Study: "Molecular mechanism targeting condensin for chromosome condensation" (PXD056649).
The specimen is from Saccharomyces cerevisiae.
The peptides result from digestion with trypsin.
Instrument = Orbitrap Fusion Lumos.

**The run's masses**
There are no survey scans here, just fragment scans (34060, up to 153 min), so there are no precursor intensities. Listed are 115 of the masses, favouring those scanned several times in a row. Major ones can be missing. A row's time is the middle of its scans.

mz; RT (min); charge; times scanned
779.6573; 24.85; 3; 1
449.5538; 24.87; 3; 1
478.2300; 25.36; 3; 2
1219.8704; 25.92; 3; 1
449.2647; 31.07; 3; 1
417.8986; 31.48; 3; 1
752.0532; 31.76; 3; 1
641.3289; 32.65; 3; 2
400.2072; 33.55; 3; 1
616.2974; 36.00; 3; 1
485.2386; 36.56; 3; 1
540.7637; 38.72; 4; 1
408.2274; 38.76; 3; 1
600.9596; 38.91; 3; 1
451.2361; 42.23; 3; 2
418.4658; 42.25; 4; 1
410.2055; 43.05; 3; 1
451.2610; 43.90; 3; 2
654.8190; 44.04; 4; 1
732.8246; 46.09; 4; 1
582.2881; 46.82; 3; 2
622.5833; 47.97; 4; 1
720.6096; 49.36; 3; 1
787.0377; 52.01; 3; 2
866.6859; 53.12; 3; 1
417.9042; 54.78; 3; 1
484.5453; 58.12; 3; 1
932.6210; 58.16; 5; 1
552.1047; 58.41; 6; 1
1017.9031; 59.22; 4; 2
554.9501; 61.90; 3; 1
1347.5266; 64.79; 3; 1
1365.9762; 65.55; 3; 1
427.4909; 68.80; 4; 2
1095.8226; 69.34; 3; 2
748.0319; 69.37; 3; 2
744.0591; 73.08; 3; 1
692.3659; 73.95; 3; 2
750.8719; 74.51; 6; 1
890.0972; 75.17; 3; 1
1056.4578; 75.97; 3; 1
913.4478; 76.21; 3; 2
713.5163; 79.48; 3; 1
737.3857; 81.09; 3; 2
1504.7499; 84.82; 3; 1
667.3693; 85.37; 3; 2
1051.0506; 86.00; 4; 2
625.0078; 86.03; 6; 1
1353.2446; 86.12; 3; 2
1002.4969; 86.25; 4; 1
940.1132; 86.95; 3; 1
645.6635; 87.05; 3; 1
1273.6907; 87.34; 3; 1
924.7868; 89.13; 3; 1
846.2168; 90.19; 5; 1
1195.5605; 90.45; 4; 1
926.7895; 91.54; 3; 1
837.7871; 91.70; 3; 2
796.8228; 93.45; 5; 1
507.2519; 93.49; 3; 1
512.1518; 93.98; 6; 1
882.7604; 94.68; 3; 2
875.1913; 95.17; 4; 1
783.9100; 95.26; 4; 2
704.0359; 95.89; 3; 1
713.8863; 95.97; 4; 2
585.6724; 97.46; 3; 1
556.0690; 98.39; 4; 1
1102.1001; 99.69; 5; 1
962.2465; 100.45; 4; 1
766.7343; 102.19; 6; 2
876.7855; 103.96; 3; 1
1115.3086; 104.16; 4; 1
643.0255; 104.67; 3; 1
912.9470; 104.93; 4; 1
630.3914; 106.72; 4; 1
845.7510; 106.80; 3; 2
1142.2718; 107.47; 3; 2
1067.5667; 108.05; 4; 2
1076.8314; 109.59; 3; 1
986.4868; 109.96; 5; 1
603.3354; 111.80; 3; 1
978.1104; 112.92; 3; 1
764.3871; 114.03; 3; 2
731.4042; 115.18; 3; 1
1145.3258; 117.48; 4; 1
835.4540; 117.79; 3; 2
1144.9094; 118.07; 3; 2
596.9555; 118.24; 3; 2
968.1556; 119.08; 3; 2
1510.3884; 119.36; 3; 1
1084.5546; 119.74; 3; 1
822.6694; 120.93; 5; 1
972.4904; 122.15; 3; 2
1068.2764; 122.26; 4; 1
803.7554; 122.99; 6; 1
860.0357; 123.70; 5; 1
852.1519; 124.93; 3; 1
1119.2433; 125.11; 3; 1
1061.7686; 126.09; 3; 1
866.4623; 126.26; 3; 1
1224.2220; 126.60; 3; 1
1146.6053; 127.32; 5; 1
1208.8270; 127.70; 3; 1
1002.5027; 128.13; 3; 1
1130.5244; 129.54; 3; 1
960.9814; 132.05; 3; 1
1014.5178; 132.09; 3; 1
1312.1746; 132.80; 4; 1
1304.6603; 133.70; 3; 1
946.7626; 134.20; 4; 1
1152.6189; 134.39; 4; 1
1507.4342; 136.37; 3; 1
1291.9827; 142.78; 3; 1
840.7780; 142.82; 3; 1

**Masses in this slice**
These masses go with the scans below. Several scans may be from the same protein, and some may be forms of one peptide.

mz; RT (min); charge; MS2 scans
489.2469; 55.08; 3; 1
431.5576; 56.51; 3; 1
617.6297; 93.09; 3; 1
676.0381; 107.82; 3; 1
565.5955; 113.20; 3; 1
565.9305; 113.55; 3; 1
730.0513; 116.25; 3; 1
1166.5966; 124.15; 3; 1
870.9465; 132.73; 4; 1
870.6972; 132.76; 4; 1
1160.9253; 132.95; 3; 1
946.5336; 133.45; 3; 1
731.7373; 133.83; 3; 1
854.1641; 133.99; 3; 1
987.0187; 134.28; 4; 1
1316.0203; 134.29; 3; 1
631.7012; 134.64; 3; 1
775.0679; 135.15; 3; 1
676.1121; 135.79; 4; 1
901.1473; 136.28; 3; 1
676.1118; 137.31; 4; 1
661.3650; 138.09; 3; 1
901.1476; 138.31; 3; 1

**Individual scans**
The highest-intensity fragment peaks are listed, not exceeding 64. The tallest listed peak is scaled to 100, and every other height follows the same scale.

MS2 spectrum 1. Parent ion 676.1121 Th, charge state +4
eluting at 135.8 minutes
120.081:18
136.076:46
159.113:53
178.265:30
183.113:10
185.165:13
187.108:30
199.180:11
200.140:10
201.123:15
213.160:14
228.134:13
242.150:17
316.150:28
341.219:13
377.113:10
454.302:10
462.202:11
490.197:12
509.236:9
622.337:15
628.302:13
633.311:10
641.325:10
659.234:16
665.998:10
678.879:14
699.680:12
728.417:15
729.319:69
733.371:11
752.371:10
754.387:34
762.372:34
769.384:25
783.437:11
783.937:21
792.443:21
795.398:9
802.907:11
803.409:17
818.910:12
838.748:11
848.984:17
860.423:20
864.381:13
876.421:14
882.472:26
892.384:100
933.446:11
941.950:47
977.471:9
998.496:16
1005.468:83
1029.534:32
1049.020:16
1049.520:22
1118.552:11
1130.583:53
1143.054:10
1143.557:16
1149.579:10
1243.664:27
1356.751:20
Best match: HLEEYGYLIQVLLTFLQDELHK
ID confidence: 0.99
Close rivals: -
Protein: Condensin complex subunit 1 (YCS4, Q06156)
Peak assignments: 641.325 y(5); 769.384 y(6); 882.472 y(7); 1029.534 y(8); 1130.583 y(9); 1243.664 y(10); 622.337 y(10)++; 1356.751 y(11); 678.879 y(11)++; 728.417 y(12)++; 792.443 y(13)++; 848.984 y(14)++; 509.236 b(4); 729.319 b(6); 892.384 b(7); 1005.468 b(8); 1118.552 b(9); 783.437 y(13)-H2O++; 783.937 y(13)-NH3++; 977.471 a(8); 185.165 internal-VL-CO; 200.140 internal-QV-CO; 213.160 internal-VL; 228.134 internal-QV; 242.150 internal-IQ; 341.219 internal-IQV; 454.302 internal-LIQV; 120.081 imm(F); 136.076 imm(Y)

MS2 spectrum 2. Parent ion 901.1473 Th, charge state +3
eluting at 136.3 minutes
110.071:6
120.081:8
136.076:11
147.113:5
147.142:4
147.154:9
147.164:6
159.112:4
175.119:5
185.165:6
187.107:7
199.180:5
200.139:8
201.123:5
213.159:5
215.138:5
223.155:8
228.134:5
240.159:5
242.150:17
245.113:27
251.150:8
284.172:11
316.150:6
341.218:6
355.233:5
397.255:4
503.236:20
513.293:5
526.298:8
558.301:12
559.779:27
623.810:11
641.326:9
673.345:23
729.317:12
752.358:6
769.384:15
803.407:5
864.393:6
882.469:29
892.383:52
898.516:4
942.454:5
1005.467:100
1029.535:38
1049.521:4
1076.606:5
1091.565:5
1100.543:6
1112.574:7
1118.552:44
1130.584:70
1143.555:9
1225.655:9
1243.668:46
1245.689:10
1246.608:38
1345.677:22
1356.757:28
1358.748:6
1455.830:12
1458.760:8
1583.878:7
Same neutral mass as scan 1, at another charge and at about the same time. Recurring here: that scan's b(9), y(5), y(6), y(7), y(8), y(9), y(10) and y(11).
Best match: HLEEYGYLIQVLLTFLQDELHK
ID confidence: 0.99
Close rivals: -
Protein: Condensin complex subunit 1 (YCS4, Q06156)
Peak assignments: 147.113 y(1); 284.172 y(2); 397.255 y(3); 526.298 y(4); 641.326 y(5); 769.384 y(6); 882.469 y(7); 1029.535 y(8); 1130.584 y(9); 1243.668 y(10); 1356.757 y(11); 1455.830 y(12); 1583.878 y(13); 251.150 b(2); 729.317 b(6); 892.383 b(7); 1005.467 b(8); 503.236 b(8)++; 1118.552 b(9); 559.779 b(9)++; 1246.608 b(10); 623.810 b(10)++; 1345.677 b(11); 673.345 b(11)++; 1458.760 b(12); 752.358 y(6)-NH3; 1112.574 y(9)-H2O; 1225.655 y(10)-H2O; 1100.543 b(9)-H2O; 223.155 a(2); 864.393 a(7); 185.165 internal-VL-CO; 200.139 internal-QV-CO; 213.159 internal-VL; 215.138 internal-LT; 228.134 internal-QV; 242.150 internal-IQ; 341.218 internal-IQV; 355.233 internal-LIQ; 110.071 imm(H); 120.081 imm(F); 136.076 imm(Y)

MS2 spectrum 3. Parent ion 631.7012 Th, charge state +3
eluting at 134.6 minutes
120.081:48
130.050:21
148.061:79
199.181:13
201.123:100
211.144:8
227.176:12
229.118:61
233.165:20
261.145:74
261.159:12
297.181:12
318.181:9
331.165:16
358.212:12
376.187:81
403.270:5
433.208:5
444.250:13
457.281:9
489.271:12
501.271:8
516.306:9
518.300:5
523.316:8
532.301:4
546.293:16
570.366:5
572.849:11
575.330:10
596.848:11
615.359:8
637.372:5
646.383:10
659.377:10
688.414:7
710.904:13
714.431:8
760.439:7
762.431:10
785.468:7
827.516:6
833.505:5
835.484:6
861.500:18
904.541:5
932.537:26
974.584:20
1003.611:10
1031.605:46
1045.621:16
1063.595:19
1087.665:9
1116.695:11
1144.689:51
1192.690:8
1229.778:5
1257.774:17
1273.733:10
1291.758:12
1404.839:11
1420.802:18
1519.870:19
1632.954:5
Best match: DLFIGLFTRPLFVLLE
ID confidence: 0.99
Close rivals: -
Protein: Condensin complex subunit 1 (YCS4, Q06156)
Peak assignments: 148.061 y(1); 261.145 y(2); 1404.839 y(12); 229.118 b(2); 376.187 b(3); 489.271 b(4); 546.293 b(5); 659.377 b(6); 1063.595 b(9); 532.301 b(9)++; 1273.733 b(11); 637.372 b(11)++; 1420.802 b(12); 710.904 b(12)++; 1519.870 b(13); 760.439 b(13)++; 1632.954 b(14); 130.050 y(1)-H2O; 201.123 a(2); 518.300 a(5); 199.181 internal-LL-CO; 211.144 internal-PL; 227.176 internal-LL; 233.165 internal-LF-CO; 261.159 internal-LF; 318.181 internal-FIG; 358.212 internal-PLF; 457.281 internal-PLFV; 570.366 internal-PLFVL; 120.081 imm(F)

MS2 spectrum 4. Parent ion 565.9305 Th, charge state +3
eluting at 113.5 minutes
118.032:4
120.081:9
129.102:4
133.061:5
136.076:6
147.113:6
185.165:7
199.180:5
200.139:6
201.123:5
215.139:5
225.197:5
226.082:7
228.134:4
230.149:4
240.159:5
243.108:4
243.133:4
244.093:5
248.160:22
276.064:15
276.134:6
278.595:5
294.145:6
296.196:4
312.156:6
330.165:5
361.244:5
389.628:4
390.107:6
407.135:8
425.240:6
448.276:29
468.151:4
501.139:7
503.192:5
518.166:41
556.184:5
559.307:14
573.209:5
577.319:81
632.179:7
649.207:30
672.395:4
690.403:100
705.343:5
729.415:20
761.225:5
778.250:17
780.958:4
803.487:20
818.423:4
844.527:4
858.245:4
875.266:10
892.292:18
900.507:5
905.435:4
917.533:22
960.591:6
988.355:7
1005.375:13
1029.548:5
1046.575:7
Best match: DC[Carbamidomethyl]NQMENLLESITK as its M+1 isotope
ID confidence: 0.99
Close rivals: -
Protein: Condensin complex subunit 1 (YCS4, Q06156)
Peak assignments: 147.113 y(1); 248.160 y(2); 361.244 y(3); 448.276 y(4); 577.319 y(5); 690.403 y(6); 803.487 y(7); 917.533 y(8); 1046.575 y(9); 276.064 b(2); 390.107 b(3); 518.166 b(4); 649.207 b(5); 778.250 b(6); 892.292 b(7); 1005.375 b(8); 129.102 y(1)-H2O; 230.149 y(2)-H2O; 559.307 y(5)-H2O; 672.395 y(6)-H2O; 900.507 y(8)-NH3; 1029.548 y(9)-NH3; 501.139 b(4)-NH3; 632.179 b(5)-NH3; 761.225 b(6)-NH3; 875.266 b(7)-NH3; 988.355 b(8)-NH3; 200.139 internal-NL-CO; 201.123 internal-SI; 215.139 internal-IT; 226.082 internal-EN-H2O; 228.134 internal-NL; 243.108 internal-NQ; 243.133 internal-LE; 244.093 internal-EN; 312.156 internal-LES-H2O; 330.165 internal-LES; 503.192 internal-NQME

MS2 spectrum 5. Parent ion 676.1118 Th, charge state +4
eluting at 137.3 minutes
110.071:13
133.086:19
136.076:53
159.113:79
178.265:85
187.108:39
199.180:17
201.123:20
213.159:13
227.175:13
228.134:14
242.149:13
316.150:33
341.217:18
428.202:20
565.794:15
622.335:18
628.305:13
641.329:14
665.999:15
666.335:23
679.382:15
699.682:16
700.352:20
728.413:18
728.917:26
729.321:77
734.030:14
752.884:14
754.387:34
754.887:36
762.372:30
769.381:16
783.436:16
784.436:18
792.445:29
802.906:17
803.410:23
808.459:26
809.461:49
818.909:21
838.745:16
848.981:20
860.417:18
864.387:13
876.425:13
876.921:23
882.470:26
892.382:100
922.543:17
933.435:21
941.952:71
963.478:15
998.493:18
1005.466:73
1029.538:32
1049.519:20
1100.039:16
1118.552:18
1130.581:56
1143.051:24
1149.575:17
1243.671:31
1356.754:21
The same precursor as scan 1, but 2 min later. Recurring here: scan 1's y(8), y(9), y(10), y(10)++, y(11), y(12)++, y(13)++ and y(14)++.
Best match: HLEEYGYLIQVLLTFLQDELHK
ID confidence: 0.99
Close rivals: -
Protein: Condensin complex subunit 1 (YCS4, Q06156)
Peak assignments: 641.329 y(5); 769.381 y(6); 882.470 y(7); 1029.538 y(8); 1130.581 y(9); 565.794 y(9)++; 1243.671 y(10); 622.335 y(10)++; 1356.754 y(11); 728.413 y(12)++; 792.445 y(13)++; 848.981 y(14)++; 729.321 b(6); 892.382 b(7); 1005.466 b(8); 1118.552 b(9); 783.436 y(13)-H2O++; 864.387 a(7); 341.217 internal-IQV; 110.071 imm(H); 136.076 imm(Y); 728.917 y(12)++ isotope

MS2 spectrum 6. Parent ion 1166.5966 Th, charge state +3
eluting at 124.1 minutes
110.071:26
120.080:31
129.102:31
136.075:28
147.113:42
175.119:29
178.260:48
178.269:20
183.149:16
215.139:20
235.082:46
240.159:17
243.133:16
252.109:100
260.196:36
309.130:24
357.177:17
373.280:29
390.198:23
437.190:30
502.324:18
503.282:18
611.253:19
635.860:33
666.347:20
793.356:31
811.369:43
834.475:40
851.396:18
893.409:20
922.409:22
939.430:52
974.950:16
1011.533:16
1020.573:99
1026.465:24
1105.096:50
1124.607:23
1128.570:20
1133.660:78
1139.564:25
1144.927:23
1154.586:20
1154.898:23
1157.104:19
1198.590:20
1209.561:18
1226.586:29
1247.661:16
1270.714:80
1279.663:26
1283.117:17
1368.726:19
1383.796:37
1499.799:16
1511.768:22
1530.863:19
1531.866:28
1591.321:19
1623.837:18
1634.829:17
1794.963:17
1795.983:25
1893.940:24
Best match: NHGQSSSIQSSLM[Oxidation]TNLTYFLHLSVFNAELLK as its M+2 isotope
ID confidence: 0.98
Close rivals: -
Protein: Condensin complex subunit 1 (YCS4, Q06156)
Peak assignments: 147.113 y(1); 260.196 y(2); 373.280 y(3); 502.324 y(4); 834.475 y(7); 1020.573 y(9); 1133.660 y(10); 1270.714 y(11); 635.860 y(11)++; 1383.796 y(12); 1530.863 y(13); 1794.963 y(15); 252.109 b(2); 309.130 b(3); 437.190 b(4); 611.253 b(6); 811.369 b(8); 939.430 b(9); 1026.465 b(10); 1226.586 b(12); 851.396 b(16)++; 129.102 y(1)-H2O; 235.082 b(2)-NH3; 793.356 b(8)-H2O; 922.409 b(9)-NH3; 1209.561 b(12)-NH3; 893.409 b(17)-NH3++; 974.950 b(18)-NH3++; 215.139 internal-LT; 243.133 internal-EL; 110.071 imm(H); 120.080 imm(F); 136.075 imm(Y); 1531.866 y(13) isotope

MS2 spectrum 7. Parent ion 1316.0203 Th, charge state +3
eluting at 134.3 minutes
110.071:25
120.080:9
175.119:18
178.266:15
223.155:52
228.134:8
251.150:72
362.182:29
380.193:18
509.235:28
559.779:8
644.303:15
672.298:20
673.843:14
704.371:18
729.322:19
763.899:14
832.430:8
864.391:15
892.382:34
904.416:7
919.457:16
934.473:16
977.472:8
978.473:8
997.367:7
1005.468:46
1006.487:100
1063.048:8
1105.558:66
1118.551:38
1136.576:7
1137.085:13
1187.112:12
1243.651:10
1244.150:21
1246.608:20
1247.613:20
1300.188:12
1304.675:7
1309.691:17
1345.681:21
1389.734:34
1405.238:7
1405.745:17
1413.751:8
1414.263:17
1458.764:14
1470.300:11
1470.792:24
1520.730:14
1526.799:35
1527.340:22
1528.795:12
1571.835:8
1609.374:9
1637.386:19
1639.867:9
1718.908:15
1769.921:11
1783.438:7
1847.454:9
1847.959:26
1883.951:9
Best match: no peptide assigned

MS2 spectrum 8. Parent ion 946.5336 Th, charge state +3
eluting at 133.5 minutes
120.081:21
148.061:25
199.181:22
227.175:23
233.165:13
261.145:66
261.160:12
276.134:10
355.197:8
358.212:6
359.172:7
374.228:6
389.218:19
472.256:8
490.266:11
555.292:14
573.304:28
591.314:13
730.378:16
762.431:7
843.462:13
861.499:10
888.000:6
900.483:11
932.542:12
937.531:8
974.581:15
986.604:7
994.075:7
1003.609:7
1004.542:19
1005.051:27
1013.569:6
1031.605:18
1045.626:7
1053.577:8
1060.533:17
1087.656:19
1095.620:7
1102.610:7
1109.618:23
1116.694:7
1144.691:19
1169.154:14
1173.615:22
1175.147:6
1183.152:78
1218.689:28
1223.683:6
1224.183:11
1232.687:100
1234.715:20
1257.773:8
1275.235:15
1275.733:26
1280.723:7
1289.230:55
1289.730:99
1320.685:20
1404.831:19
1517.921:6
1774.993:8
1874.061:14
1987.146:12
Compared with scan 3, this peptide measures about 944.50 Da heavier. The peaks in common include that scan's y(1), y(2) and y(12). Shifted by that mass, divided by the ion's charge: that scan's b(2) to 1173.615 (b(10) here), b(3) to 1320.685 (b(11) here), b(9)++ to 1004.542 (b(17)++ here), b(11)++ to 1109.618 (b(19)++ here), b(12)++ to 1183.152 (b(20)++ here).
Best match: IFQTTPEKDLFIGLFTRPLFVLLE
ID confidence: 0.99
Close rivals: -
Protein: Condensin complex subunit 1 (YCS4, Q06156)
Peak assignments: 148.061 y(1); 261.145 y(2); 374.228 y(3); 986.604 y(8); 1087.656 y(9); 1234.715 y(10); 1404.831 y(12); 1517.921 y(13); 261.160 b(2); 389.218 b(3); 490.266 b(4); 591.314 b(5); 1060.533 b(9); 1173.615 b(10); 1320.685 b(11); 1004.542 b(17)++; 1109.618 b(19)++; 1183.152 b(20)++; 1232.687 b(21)++; 1289.230 b(22)++; 472.256 b(4)-H2O; 573.304 b(5)-H2O; 1223.683 b(21)-H2O++; 1224.183 b(21)-NH3++; 1280.723 b(22)-NH3++; 233.165 a(2); 199.181 internal-LL-CO; 227.175 internal-LL; 276.134 internal-FQ; 355.197 internal-PEK; 358.212 internal-PLF; 730.378 internal-PEKDLF; 120.081 imm(F); 1005.051 b(17)++ isotope; 1289.730 b(22)++ isotope

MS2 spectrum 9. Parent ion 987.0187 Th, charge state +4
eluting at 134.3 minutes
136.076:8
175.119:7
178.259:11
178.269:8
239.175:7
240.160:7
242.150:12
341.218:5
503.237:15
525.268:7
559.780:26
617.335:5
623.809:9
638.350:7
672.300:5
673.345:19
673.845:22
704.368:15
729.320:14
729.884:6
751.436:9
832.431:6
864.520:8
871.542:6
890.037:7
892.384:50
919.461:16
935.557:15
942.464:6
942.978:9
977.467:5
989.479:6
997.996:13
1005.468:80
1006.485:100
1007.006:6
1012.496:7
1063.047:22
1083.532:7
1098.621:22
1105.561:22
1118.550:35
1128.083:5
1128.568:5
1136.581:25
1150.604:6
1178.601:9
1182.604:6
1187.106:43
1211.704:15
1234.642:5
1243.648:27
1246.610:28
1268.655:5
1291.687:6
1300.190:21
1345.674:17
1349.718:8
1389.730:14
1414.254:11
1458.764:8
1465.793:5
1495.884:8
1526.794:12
Best match: not identified

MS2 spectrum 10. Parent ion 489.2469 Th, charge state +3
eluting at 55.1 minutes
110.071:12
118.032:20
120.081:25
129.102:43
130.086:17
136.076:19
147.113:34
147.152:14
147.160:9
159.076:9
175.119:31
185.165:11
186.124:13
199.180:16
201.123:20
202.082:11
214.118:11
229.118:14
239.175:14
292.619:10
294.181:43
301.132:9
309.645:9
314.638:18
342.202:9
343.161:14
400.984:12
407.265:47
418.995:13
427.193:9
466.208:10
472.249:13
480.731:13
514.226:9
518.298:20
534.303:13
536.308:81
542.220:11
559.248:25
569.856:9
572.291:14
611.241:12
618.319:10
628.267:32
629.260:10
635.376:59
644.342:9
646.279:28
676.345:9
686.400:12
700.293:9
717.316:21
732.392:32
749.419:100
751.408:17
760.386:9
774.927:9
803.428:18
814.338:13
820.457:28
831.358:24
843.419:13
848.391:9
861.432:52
Best match: NSKNDSANVELFK
ID confidence: 0.99
Close rivals: -
Protein: Condensin complex subunit 1 (YCS4, Q06156)
Peak assignments: 147.113 y(1); 294.181 y(2); 407.265 y(3); 536.308 y(4); 635.376 y(5); 749.419 y(6); 820.457 y(7); 676.345 y(12)++; 202.082 b(2); 559.248 b(5); 646.279 b(6); 717.316 b(7); 831.358 b(8); 129.102 y(1)-H2O; 130.086 y(1)-NH3; 518.298 y(4)-H2O; 732.392 y(6)-NH3; 803.428 y(7)-NH3; 427.193 b(4)-NH3; 542.220 b(5)-NH3; 628.267 b(6)-H2O; 314.638 b(6)-H2O++; 700.293 b(7)-NH3; 814.338 b(8)-NH3; 159.076 internal-SA; 186.124 internal-NV-CO; 201.123 internal-VE-CO; 214.118 internal-NV; 229.118 internal-VE; 342.202 internal-VEL; 343.161 internal-NVE; 120.081 imm(F)

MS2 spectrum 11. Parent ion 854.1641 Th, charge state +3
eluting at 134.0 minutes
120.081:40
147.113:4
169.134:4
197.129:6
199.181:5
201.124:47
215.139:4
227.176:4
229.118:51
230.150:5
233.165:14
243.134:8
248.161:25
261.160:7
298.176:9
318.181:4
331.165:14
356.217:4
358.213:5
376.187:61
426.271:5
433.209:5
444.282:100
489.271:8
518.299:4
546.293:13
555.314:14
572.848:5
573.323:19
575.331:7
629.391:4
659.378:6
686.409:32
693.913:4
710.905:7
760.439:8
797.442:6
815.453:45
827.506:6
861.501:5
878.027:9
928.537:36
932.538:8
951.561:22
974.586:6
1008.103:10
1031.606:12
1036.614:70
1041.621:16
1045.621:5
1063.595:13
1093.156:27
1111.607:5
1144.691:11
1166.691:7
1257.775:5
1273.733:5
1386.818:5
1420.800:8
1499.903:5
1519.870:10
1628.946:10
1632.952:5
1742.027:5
Relative to scan 3, this peptide measures about 667.39 Da heavier. Recurring here: scan 3's b(6), b(9), b(11), b(12), b(12)++, b(13), b(13)++ and b(14). Moved by the same mass: that scan's y(1) to 815.453 (y(7) here), y(2) to 928.537 (y(8) here).
Best match: DLFIGLFTRPLFVLLEIEPVTK
ID confidence: 0.99
Close rivals: -
Protein: Condensin complex subunit 1 (YCS4, Q06156)
Peak assignments: 147.113 y(1); 248.161 y(2); 444.282 y(4); 573.323 y(5); 686.409 y(6); 815.453 y(7); 928.537 y(8); 1041.621 y(9); 827.506 y(14)++; 878.027 y(15)++; 951.561 y(16)++; 1008.103 y(17)++; 1036.614 y(18)++; 1093.156 y(19)++; 1166.691 y(20)++; 229.118 b(2); 376.187 b(3); 489.271 b(4); 546.293 b(5); 659.378 b(6); 1063.595 b(9); 1273.733 b(11); 1420.800 b(12); 710.905 b(12)++; 1519.870 b(13); 760.439 b(13)++; 1632.952 b(14); 230.150 y(2)-H2O; 426.271 y(4)-H2O; 555.314 y(5)-H2O; 797.442 y(7)-H2O; 201.124 a(2); 518.299 a(5); 169.134 internal-PV-CO; 197.129 internal-PV; 199.181 internal-LL-CO; 215.139 internal-LE-CO; 227.176 internal-LL; 233.165 internal-LF-CO; 243.134 internal-LE; 261.160 internal-LF; 298.176 internal-PVT; 318.181 internal-FIG; 356.217 internal-LLE; 358.213 internal-PLF; 120.081 imm(F)

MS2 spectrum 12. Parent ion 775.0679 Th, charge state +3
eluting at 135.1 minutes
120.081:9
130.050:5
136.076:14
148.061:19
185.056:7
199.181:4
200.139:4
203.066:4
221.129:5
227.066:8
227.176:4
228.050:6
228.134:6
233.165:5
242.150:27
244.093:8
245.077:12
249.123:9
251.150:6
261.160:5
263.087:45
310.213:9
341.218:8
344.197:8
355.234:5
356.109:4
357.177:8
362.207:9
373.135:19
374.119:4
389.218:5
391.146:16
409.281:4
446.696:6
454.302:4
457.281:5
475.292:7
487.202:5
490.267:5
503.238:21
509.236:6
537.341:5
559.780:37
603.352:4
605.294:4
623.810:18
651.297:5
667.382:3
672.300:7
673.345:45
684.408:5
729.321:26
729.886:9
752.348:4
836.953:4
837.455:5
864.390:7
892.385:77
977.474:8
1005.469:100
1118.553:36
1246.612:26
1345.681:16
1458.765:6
Against scan 5, this peptide measures about 378.24 Da lighter. Recurring here: scan 5's b(6), b(7), b(8) and b(9). Shifted by that mass: scan 5's y(5) to 263.087 (y(2) here), y(6) to 391.146 (y(3) here), y(8) to 651.297 (y(5) here), y(9) to 752.348 (y(6) here).
Best match: HLEEYGYLIQVLLTFLQDE
ID confidence: 0.99
Close rivals: -
Protein: Condensin complex subunit 1 (YCS4, Q06156)
Peak assignments: 148.061 y(1); 263.087 y(2); 391.146 y(3); 651.297 y(5); 752.348 y(6); 251.150 b(2); 509.236 b(4); 672.300 b(5); 729.321 b(6); 892.385 b(7); 446.696 b(7)++; 1005.469 b(8); 503.238 b(8)++; 1118.553 b(9); 559.780 b(9)++; 1246.612 b(10); 623.810 b(10)++; 1345.681 b(11); 673.345 b(11)++; 1458.765 b(12); 729.886 b(12)++; 836.953 b(14)++; 130.050 y(1)-H2O; 245.077 y(2)-H2O; 373.135 y(3)-H2O; 374.119 y(3)-NH3; 487.202 y(4)-NH3; 864.390 a(7); 977.474 a(8); 199.181 internal-LI-CO; 200.139 internal-QV-CO; 221.129 internal-TF-CO; 227.176 internal-LI; 228.134 internal-QV; 233.165 internal-FL-CO; 242.150 internal-IQ; 244.093 internal-QD; 249.123 internal-TF; 261.160 internal-FL; 341.218 internal-IQV; 344.197 internal-LTF-H2O; 355.234 internal-LIQ; 357.177 internal-LQD; 362.207 internal-LTF; 389.218 internal-FLQ; 454.302 internal-LIQV; 475.292 internal-LLTF; 490.267 internal-TFLQ; 120.081 imm(F); 136.076 imm(Y); 837.455 b(14)++ isotope

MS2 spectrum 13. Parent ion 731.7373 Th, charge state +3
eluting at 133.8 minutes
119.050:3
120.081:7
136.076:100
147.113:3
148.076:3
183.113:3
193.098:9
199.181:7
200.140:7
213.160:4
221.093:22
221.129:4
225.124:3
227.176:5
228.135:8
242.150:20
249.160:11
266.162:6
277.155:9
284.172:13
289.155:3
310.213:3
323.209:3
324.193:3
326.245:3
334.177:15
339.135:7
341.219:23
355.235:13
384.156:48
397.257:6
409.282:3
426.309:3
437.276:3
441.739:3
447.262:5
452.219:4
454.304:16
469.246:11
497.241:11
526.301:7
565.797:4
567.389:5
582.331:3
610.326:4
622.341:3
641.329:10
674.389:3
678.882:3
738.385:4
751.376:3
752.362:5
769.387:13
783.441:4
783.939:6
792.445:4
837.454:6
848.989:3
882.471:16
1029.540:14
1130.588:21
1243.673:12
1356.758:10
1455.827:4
Against scan 5, the neutral mass is about 508.23 Da lighter. The peaks in common include scan 5's y(8), y(9), y(9)++, y(10), y(10)++, y(11), y(13)++ and y(14)++. Shifted by that mass: that scan's b(6) to 221.093 (b(2) here), b(7) to 384.156 (b(3) here), b(8) to 497.241 (b(4) here), b(9) to 610.326 (b(5) here).
Best match: YGYLIQVLLTFLQDELHK
ID confidence: 0.99
Close rivals: -
Protein: Condensin complex subunit 1 (YCS4, Q06156)
Peak assignments: 147.113 y(1); 284.172 y(2); 397.257 y(3); 526.301 y(4); 641.329 y(5); 769.387 y(6); 882.471 y(7); 441.739 y(7)++; 1029.540 y(8); 1130.588 y(9); 565.797 y(9)++; 1243.673 y(10); 622.341 y(10)++; 1356.758 y(11); 678.882 y(11)++; 1455.827 y(12); 792.445 y(13)++; 848.989 y(14)++; 221.093 b(2); 384.156 b(3); 497.241 b(4); 610.326 b(5); 738.385 b(6); 837.454 b(7); 266.162 y(2)-H2O; 751.376 y(6)-H2O; 752.362 y(6)-NH3; 783.441 y(13)-H2O++; 783.939 y(13)-NH3++; 193.098 a(2); 469.246 a(4); 582.331 a(5); 199.181 internal-LI-CO; 200.140 internal-QV-CO; 213.160 internal-VL; 227.176 internal-LI; 228.135 internal-QV; 242.150 internal-IQ; 249.160 internal-YL-CO; 277.155 internal-YL; 326.245 internal-VLL; 334.177 internal-GYL; 341.219 internal-IQV; 355.235 internal-LIQ; 447.262 internal-GYLI; 454.304 internal-LIQV; 120.081 imm(F); 136.076 imm(Y)

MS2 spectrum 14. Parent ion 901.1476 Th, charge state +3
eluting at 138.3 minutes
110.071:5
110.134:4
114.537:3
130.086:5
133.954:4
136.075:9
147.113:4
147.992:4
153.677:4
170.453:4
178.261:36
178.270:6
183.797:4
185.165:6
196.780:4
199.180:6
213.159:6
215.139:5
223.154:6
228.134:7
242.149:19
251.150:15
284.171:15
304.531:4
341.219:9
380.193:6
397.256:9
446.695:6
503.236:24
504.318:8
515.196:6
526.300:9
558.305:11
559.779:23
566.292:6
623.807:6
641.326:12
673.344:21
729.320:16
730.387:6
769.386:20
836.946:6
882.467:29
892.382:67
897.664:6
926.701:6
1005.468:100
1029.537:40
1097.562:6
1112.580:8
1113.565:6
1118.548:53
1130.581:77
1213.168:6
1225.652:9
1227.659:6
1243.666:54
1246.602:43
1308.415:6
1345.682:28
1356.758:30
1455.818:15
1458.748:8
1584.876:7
The same precursor as scan 2, but 2 min later. Shared peaks include that scan's y(5), y(6), y(7), y(8), y(9), y(10), y(11) and y(12).
Best match: HLEEYGYLIQVLLTFLQDELHK
ID confidence: 0.99
Close rivals: -
Protein: Condensin complex subunit 1 (YCS4, Q06156)
Peak assignments: 147.113 y(1); 284.171 y(2); 397.256 y(3); 526.300 y(4); 641.326 y(5); 769.386 y(6); 882.467 y(7); 1029.537 y(8); 1130.581 y(9); 1243.666 y(10); 1356.758 y(11); 1455.818 y(12); 251.150 b(2); 380.193 b(3); 729.320 b(6); 892.382 b(7); 446.695 b(7)++; 1005.468 b(8); 503.236 b(8)++; 1118.548 b(9); 559.779 b(9)++; 1246.602 b(10); 623.807 b(10)++; 1345.682 b(11); 673.344 b(11)++; 1458.748 b(12); 836.946 b(14)++; 130.086 y(1)-NH3; 1112.580 y(9)-H2O; 1113.565 y(9)-NH3; 1225.652 y(10)-H2O; 223.154 a(2); 185.165 internal-VL-CO; 213.159 internal-VL; 215.139 internal-LT; 228.134 internal-QV; 242.149 internal-IQ; 341.219 internal-IQV; 110.071 imm(H); 136.075 imm(Y)

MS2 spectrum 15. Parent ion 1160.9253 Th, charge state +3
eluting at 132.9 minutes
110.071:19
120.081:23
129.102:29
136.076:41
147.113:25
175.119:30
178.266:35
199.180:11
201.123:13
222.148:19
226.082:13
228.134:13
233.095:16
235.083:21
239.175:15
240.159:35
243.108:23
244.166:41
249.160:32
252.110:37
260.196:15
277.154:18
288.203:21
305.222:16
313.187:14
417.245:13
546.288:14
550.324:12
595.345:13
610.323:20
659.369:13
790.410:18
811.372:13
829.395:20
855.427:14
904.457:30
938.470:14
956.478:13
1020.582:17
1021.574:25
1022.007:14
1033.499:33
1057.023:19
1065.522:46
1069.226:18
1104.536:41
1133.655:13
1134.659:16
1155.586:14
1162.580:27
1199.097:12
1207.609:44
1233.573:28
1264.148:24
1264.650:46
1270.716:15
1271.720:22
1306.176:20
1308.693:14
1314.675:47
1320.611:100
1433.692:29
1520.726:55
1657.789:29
Best match: NHGQSSSIQSSLMTNLTYFLHLSVFNAELLK as its M+1 isotope
ID confidence: 0.55
Close rivals: -
Protein: Condensin complex subunit 1 (YCS4, Q06156), if the peptide is right
Peak assignments: 147.113 y(1); 260.196 y(2); 1020.582 y(9); 1133.655 y(10); 1270.716 y(11); 252.110 b(2); 811.372 b(8); 129.102 y(1)-H2O; 235.083 b(2)-NH3; 110.071 imm(H); 120.081 imm(F); 136.076 imm(Y); 1134.659 y(10) isotope; 1271.720 y(11) isotope

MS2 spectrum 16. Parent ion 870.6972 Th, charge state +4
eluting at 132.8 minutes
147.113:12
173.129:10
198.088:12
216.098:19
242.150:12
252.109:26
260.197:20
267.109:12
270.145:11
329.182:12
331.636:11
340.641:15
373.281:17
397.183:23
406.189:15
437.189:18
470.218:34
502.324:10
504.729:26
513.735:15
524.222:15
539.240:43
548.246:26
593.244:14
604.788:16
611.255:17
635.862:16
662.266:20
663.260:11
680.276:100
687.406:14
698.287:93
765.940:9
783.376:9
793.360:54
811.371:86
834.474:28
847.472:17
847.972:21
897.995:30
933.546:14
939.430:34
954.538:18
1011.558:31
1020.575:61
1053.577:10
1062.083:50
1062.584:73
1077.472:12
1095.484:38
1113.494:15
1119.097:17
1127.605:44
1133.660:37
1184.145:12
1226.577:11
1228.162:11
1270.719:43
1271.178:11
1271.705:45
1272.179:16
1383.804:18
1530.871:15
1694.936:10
Best match: NHGQSSSIQSSLMTNLTYFLHLSVFNAELLK
ID confidence: 0.98
Close rivals: -
Protein: Condensin complex subunit 1 (YCS4, Q06156)
Peak assignments: 147.113 y(1); 260.197 y(2); 373.281 y(3); 502.324 y(4); 687.406 y(6); 834.474 y(7); 933.546 y(8); 1020.575 y(9); 1133.660 y(10); 1270.719 y(11); 635.862 y(11)++; 1383.804 y(12); 1530.871 y(13); 765.940 y(13)++; 847.472 y(14)++; 897.995 y(15)++; 954.538 y(16)++; 1011.558 y(17)++; 1062.083 y(18)++; 1127.605 y(19)++; 1184.145 y(20)++; 1271.178 y(22)++; 252.109 b(2); 437.189 b(4); 524.222 b(5); 611.255 b(6); 698.287 b(7); 811.371 b(8); 406.189 b(8)++; 939.430 b(9); 470.218 b(9)++; 513.735 b(10)++; 1113.494 b(11); 1226.577 b(12); 1053.577 y(18)-NH3++; 1119.097 y(19)-NH3++; 593.244 b(6)-H2O; 680.276 b(7)-H2O; 340.641 b(7)-H2O++; 793.360 b(8)-H2O; 397.183 b(8)-H2O++; 504.729 b(10)-H2O++; 1095.484 b(11)-H2O; 548.246 b(11)-H2O++; 604.788 b(12)-H2O++; 783.376 a(8); 198.088 internal-QS-H2O; 216.098 internal-QS; 242.150 internal-IQ; 329.182 internal-SIQ; 847.972 y(14)++ isotope; 1062.584 y(18)++ isotope

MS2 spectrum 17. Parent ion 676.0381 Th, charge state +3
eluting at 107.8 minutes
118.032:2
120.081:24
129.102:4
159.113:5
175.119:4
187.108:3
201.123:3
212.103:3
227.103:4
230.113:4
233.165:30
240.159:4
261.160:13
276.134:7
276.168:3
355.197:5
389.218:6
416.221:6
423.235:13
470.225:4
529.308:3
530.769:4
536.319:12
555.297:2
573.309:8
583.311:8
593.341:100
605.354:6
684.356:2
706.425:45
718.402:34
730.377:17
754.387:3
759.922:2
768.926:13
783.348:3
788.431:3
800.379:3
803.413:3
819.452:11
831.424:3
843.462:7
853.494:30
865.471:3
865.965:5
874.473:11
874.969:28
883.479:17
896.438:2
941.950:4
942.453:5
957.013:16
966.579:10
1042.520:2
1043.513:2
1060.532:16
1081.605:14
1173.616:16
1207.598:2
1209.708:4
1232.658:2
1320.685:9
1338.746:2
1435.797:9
Against scan 8, the neutral mass is about 811.49 Da lighter. Recurring here: scan 8's b(2), b(3), b(9), b(10) and b(11). Moved by the same mass: scan 8's y(8) to 175.119 (y(1) here), y(9) to 276.168 (y(2) here), y(10) to 423.235 (y(3) here), y(12) to 593.341 (y(5) here), y(13) to 706.425 (y(6) here).
Best match: IFQTTPEKDLFIGLFTR
ID confidence: 0.99
Close rivals: -
Protein: Condensin complex subunit 1 (YCS4, Q06156)
Peak assignments: 175.119 y(1); 276.168 y(2); 423.235 y(3); 536.319 y(4); 593.341 y(5); 706.425 y(6); 853.494 y(7); 966.579 y(8); 1081.605 y(9); 1209.708 y(10); 605.354 y(10)++; 1338.746 y(11); 1435.797 y(12); 718.402 y(12)++; 768.926 y(13)++; 819.452 y(14)++; 883.479 y(15)++; 957.013 y(16)++; 261.160 b(2); 389.218 b(3); 1060.532 b(9); 530.769 b(9)++; 1173.616 b(10); 1320.685 b(11); 759.922 y(13)-H2O++; 874.473 y(15)-H2O++; 874.969 y(15)-NH3++; 573.309 b(5)-H2O; 800.379 b(7)-NH3; 1042.520 b(9)-H2O; 1043.513 b(9)-NH3; 233.165 a(2); 212.103 internal-QT-H2O; 227.103 internal-PE; 230.113 internal-QT; 276.134 internal-FQ; 355.197 internal-PEK; 470.225 internal-PEKD; 583.311 internal-PEKDL; 730.377 internal-PEKDLF; 120.081 imm(F)

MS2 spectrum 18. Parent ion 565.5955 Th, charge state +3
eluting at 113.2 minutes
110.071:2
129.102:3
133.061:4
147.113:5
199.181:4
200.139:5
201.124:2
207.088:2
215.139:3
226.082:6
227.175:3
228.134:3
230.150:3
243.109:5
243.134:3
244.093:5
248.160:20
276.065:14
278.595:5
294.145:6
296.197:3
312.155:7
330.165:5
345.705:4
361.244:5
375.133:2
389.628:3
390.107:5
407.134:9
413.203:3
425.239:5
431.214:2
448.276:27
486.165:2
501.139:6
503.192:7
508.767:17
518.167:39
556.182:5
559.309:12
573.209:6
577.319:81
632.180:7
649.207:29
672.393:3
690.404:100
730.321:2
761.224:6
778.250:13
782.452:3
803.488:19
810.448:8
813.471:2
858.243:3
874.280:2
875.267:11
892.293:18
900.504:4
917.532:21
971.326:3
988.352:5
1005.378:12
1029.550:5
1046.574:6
Best match: DC[Carbamidomethyl]NQMENLLESITK
ID confidence: 0.99
Close rivals: -
Protein: Condensin complex subunit 1 (YCS4, Q06156)
Peak assignments: 147.113 y(1); 248.160 y(2); 361.244 y(3); 448.276 y(4); 577.319 y(5); 690.404 y(6); 345.705 y(6)++; 803.488 y(7); 917.532 y(8); 1046.574 y(9); 276.065 b(2); 390.107 b(3); 518.167 b(4); 649.207 b(5); 778.250 b(6); 892.293 b(7); 1005.378 b(8); 129.102 y(1)-H2O; 230.150 y(2)-H2O; 559.309 y(5)-H2O; 672.393 y(6)-H2O; 900.504 y(8)-NH3; 1029.550 y(9)-NH3; 501.139 b(4)-NH3; 632.180 b(5)-NH3; 761.224 b(6)-NH3; 874.280 b(7)-H2O; 875.267 b(7)-NH3; 988.352 b(8)-NH3; 199.181 internal-LL-CO; 200.139 internal-NL-CO; 201.124 internal-SI; 215.139 internal-IT; 226.082 internal-EN-H2O; 227.175 internal-LL; 228.134 internal-NL; 243.109 internal-NQ; 243.134 internal-LE; 244.093 internal-EN; 312.155 internal-LES-H2O; 330.165 internal-LES; 375.133 internal-MEN; 431.214 internal-ESIT; 503.192 internal-NQME

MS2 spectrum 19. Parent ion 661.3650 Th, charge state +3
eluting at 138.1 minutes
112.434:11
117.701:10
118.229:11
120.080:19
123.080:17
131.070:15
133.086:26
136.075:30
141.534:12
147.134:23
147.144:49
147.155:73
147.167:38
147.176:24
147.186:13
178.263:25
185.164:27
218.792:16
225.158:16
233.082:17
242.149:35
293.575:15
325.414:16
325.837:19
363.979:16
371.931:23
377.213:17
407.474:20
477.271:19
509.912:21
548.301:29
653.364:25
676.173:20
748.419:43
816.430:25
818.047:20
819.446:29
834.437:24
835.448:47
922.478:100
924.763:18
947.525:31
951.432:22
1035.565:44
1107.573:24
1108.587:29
Best match: LQTQLSYLISSSLSNLSK
ID confidence: 0.90
Close rivals: -
Protein: Condensin complex subunit 1 (YCS4, Q06156)
Peak assignments: 548.301 y(5); 748.419 y(7); 835.448 y(8); 922.478 y(9); 1035.565 y(10); 242.149 b(2); 834.437 b(7); 947.525 b(8); 653.364 b(6)-H2O; 816.430 b(7)-H2O; 477.271 internal-LSYL; 136.075 imm(Y)

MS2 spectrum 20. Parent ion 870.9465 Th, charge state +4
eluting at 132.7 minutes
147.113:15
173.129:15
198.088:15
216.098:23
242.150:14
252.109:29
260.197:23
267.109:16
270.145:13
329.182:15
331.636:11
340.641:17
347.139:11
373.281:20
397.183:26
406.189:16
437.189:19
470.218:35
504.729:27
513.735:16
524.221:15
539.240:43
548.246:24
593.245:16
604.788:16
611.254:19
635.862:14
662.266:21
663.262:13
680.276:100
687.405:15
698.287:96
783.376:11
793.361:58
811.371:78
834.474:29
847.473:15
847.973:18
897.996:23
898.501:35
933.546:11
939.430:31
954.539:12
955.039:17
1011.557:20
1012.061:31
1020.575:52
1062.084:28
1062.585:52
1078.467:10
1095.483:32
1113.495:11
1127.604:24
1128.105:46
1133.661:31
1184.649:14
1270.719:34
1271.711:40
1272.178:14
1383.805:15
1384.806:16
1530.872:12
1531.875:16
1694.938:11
Best match: NHGQSSSIQSSLMTNLTYFLHLSVFNAELLK as its M+1 isotope
ID confidence: 0.98
Close rivals: -
Protein: Condensin complex subunit 1 (YCS4, Q06156)
Peak assignments: 147.113 y(1); 260.197 y(2); 373.281 y(3); 687.405 y(6); 834.474 y(7); 933.546 y(8); 1020.575 y(9); 1133.661 y(10); 1270.719 y(11); 635.862 y(11)++; 1383.805 y(12); 1530.872 y(13); 847.473 y(14)++; 897.996 y(15)++; 954.539 y(16)++; 1011.557 y(17)++; 1062.084 y(18)++; 1127.604 y(19)++; 252.109 b(2); 437.189 b(4); 524.221 b(5); 611.254 b(6); 698.287 b(7); 811.371 b(8); 406.189 b(8)++; 939.430 b(9); 470.218 b(9)++; 513.735 b(10)++; 1113.495 b(11); 593.245 b(6)-H2O; 680.276 b(7)-H2O; 340.641 b(7)-H2O++; 793.361 b(8)-H2O; 397.183 b(8)-H2O++; 504.729 b(10)-H2O++; 1095.483 b(11)-H2O; 548.246 b(11)-H2O++; 604.788 b(12)-H2O++; 783.376 a(8); 198.088 internal-QS-H2O; 216.098 internal-QS; 242.150 internal-IQ; 329.182 internal-SIQ; 347.139 internal-MTN; 847.973 y(14)++ isotope; 898.501 y(15)++ isotope; 955.039 y(16)++ isotope; 1012.061 y(17)++ isotope; 1062.585 y(18)++ isotope; 1128.105 y(19)++ isotope; 1271.711 y(11) isotope; 1384.806 y(12) isotope; 1531.875 y(13) isotope

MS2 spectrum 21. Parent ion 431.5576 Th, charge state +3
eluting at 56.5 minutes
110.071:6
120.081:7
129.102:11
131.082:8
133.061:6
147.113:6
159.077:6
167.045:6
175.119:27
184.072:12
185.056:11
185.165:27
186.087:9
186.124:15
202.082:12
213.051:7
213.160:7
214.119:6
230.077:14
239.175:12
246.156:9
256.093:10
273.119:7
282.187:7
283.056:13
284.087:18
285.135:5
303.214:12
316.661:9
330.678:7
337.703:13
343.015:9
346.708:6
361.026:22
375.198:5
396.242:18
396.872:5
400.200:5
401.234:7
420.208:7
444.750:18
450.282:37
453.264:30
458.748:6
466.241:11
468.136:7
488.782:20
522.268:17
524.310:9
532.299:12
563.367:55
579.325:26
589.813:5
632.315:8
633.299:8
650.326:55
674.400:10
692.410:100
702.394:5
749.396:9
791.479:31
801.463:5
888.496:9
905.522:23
Best match: NDSANVELFKR
ID confidence: 0.99
Close rivals: -
Protein: Condensin complex subunit 1 (YCS4, Q06156)
Peak assignments: 175.119 y(1); 303.214 y(2); 450.282 y(3); 563.367 y(4); 282.187 y(4)++; 692.410 y(5); 346.708 y(5)++; 791.479 y(6); 396.242 y(6)++; 905.522 y(7); 453.264 y(7)++; 488.782 y(8)++; 532.299 y(9)++; 589.813 y(10)++; 230.077 b(2); 674.400 y(5)-H2O; 337.703 y(5)-H2O++; 888.496 y(7)-NH3; 444.750 y(7)-NH3++; 213.051 b(2)-NH3; 202.082 a(2); 131.082 internal-SA-CO; 159.077 internal-SA; 186.087 internal-AN; 186.124 internal-NV-CO; 214.119 internal-NV; 273.119 internal-SAN; 120.081 imm(F)

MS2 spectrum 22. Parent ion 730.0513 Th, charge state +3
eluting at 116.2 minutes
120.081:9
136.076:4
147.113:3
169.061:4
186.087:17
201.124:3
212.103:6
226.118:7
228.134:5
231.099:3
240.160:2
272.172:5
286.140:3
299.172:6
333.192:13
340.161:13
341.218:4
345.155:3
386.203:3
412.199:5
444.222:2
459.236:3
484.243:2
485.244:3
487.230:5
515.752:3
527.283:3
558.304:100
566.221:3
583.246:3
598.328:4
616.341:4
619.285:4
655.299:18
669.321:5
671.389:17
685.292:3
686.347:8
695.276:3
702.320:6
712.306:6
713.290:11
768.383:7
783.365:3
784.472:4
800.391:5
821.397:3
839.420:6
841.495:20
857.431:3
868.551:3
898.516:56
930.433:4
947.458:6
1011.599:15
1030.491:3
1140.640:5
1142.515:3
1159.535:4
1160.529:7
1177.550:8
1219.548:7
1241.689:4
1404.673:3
Best match: ANLSSNVNFTEIGGLIPQWK
ID confidence: 0.99
Close rivals: -
Protein: Condensin complex subunit 1 (YCS4, Q06156)
Peak assignments: 147.113 y(1); 333.192 y(2); 558.304 y(4); 671.389 y(5); 784.472 y(6); 841.495 y(7); 898.516 y(8); 1011.599 y(9); 1140.640 y(10); 1241.689 y(11); 186.087 b(2); 299.172 b(3); 386.203 b(4); 686.347 b(7); 800.391 b(8); 947.458 b(9); 1177.550 b(11); 1404.673 b(14); 444.222 y(3)-NH3; 169.061 b(2)-NH3; 669.321 b(7)-NH3; 783.365 b(8)-NH3; 930.433 b(9)-NH3; 1030.491 b(10)-H2O; 1159.535 b(11)-H2O; 1160.529 b(11)-NH3; 201.124 internal-LS; 226.118 internal-PQ; 228.134 internal-NL; 231.099 internal-TE; 341.218 internal-IGGL; 412.199 internal-PQW; 120.081 imm(F)

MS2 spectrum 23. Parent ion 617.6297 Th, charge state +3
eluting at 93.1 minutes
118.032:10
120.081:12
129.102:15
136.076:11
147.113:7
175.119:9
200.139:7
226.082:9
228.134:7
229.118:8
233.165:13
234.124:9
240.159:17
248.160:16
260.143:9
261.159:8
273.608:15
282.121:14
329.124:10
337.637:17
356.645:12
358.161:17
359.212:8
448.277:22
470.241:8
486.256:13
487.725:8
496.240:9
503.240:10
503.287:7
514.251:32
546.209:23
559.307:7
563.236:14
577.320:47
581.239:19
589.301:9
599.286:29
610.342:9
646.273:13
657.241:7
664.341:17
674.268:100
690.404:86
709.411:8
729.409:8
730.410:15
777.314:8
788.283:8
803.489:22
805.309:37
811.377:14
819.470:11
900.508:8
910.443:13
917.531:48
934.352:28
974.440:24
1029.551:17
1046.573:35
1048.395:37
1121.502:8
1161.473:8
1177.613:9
Compared with scan 18, the neutral mass is about 156.10 Da heavier. Recurring here: that scan's y(1), y(2), y(4), y(5), y(6), y(7), y(8) and y(9). Moved by the same mass: scan 18's b(3) to 546.209 (b(4) here), b(4) to 674.268 (b(5) here), b(5) to 805.309 (b(6) here), b(6) to 934.352 (b(7) here), b(7) to 1048.395 (b(8) here).
Best match: RDC[Carbamidomethyl]NQMENLLESITK
ID confidence: 0.99
Close rivals: -
Protein: Condensin complex subunit 1 (YCS4, Q06156)
Peak assignments: 147.113 y(1); 248.160 y(2); 448.277 y(4); 577.320 y(5); 690.404 y(6); 803.489 y(7); 917.531 y(8); 1046.573 y(9); 1177.613 y(10); 546.209 b(4); 273.608 b(4)++; 674.268 b(5); 337.637 b(5)++; 805.309 b(6); 934.352 b(7); 1048.395 b(8); 1161.473 b(9); 581.239 b(9)++; 129.102 y(1)-H2O; 559.307 y(5)-H2O; 900.508 y(8)-NH3; 1029.551 y(9)-NH3; 657.241 b(5)-NH3; 329.124 b(5)-NH3++; 788.283 b(6)-NH3; 646.273 a(5); 777.314 a(6); 200.139 internal-NL-CO; 228.134 internal-NL

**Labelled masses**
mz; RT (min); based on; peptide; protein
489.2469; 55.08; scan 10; NSKNDSANVELFK; YCS4
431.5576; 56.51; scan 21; NDSANVELFKR; YCS4
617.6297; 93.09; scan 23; RDC[Carbamidomethyl]NQMENLLESITK; YCS4
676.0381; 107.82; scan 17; IFQTTPEKDLFIGLFTR; YCS4
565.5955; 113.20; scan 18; DC[Carbamidomethyl]NQMENLLESITK; YCS4
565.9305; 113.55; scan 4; DC[Carbamidomethyl]NQMENLLESITK as its M+1 isotope; YCS4
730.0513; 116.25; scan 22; ANLSSNVNFTEIGGLIPQWK; YCS4
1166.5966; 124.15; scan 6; NHGQSSSIQSSLM[Oxidation]TNLTYFLHLSVFNAELLK as its M+2 isotope; YCS4
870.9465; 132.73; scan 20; NHGQSSSIQSSLMTNLTYFLHLSVFNAELLK as its M+1 isotope; YCS4
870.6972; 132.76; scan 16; NHGQSSSIQSSLMTNLTYFLHLSVFNAELLK; YCS4
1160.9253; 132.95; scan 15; NHGQSSSIQSSLMTNLTYFLHLSVFNAELLK as its M+1 isotope (uncertain); YCS4, if the peptide is right
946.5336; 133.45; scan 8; IFQTTPEKDLFIGLFTRPLFVLLE; YCS4
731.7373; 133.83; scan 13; YGYLIQVLLTFLQDELHK; YCS4
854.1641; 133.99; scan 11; DLFIGLFTRPLFVLLEIEPVTK; YCS4
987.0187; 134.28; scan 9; unknown; -
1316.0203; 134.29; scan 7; unknown; -
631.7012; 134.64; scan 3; DLFIGLFTRPLFVLLE; YCS4
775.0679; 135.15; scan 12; HLEEYGYLIQVLLTFLQDE; YCS4
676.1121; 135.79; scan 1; HLEEYGYLIQVLLTFLQDELHK; YCS4
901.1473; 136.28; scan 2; HLEEYGYLIQVLLTFLQDELHK; YCS4
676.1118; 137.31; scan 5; HLEEYGYLIQVLLTFLQDELHK; YCS4
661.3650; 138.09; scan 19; LQTQLSYLISSSLSNLSK; YCS4
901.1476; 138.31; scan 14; HLEEYGYLIQVLLTFLQDELHK; YCS4

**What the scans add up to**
- Scans 1, 2, 3, 4, 5, 6, 8, 10, 11, 12, 13, 14, 16, 17, 18, 19, 20, 21, 22 and 23: 14 peptides of Condensin complex subunit 1 (YCS4, Q06156). These scans cover residues 69-86, 90-109, 111-132, 146-173, 182-211 and 229-259 of its 1176 residues. Scan 15 may belong here too.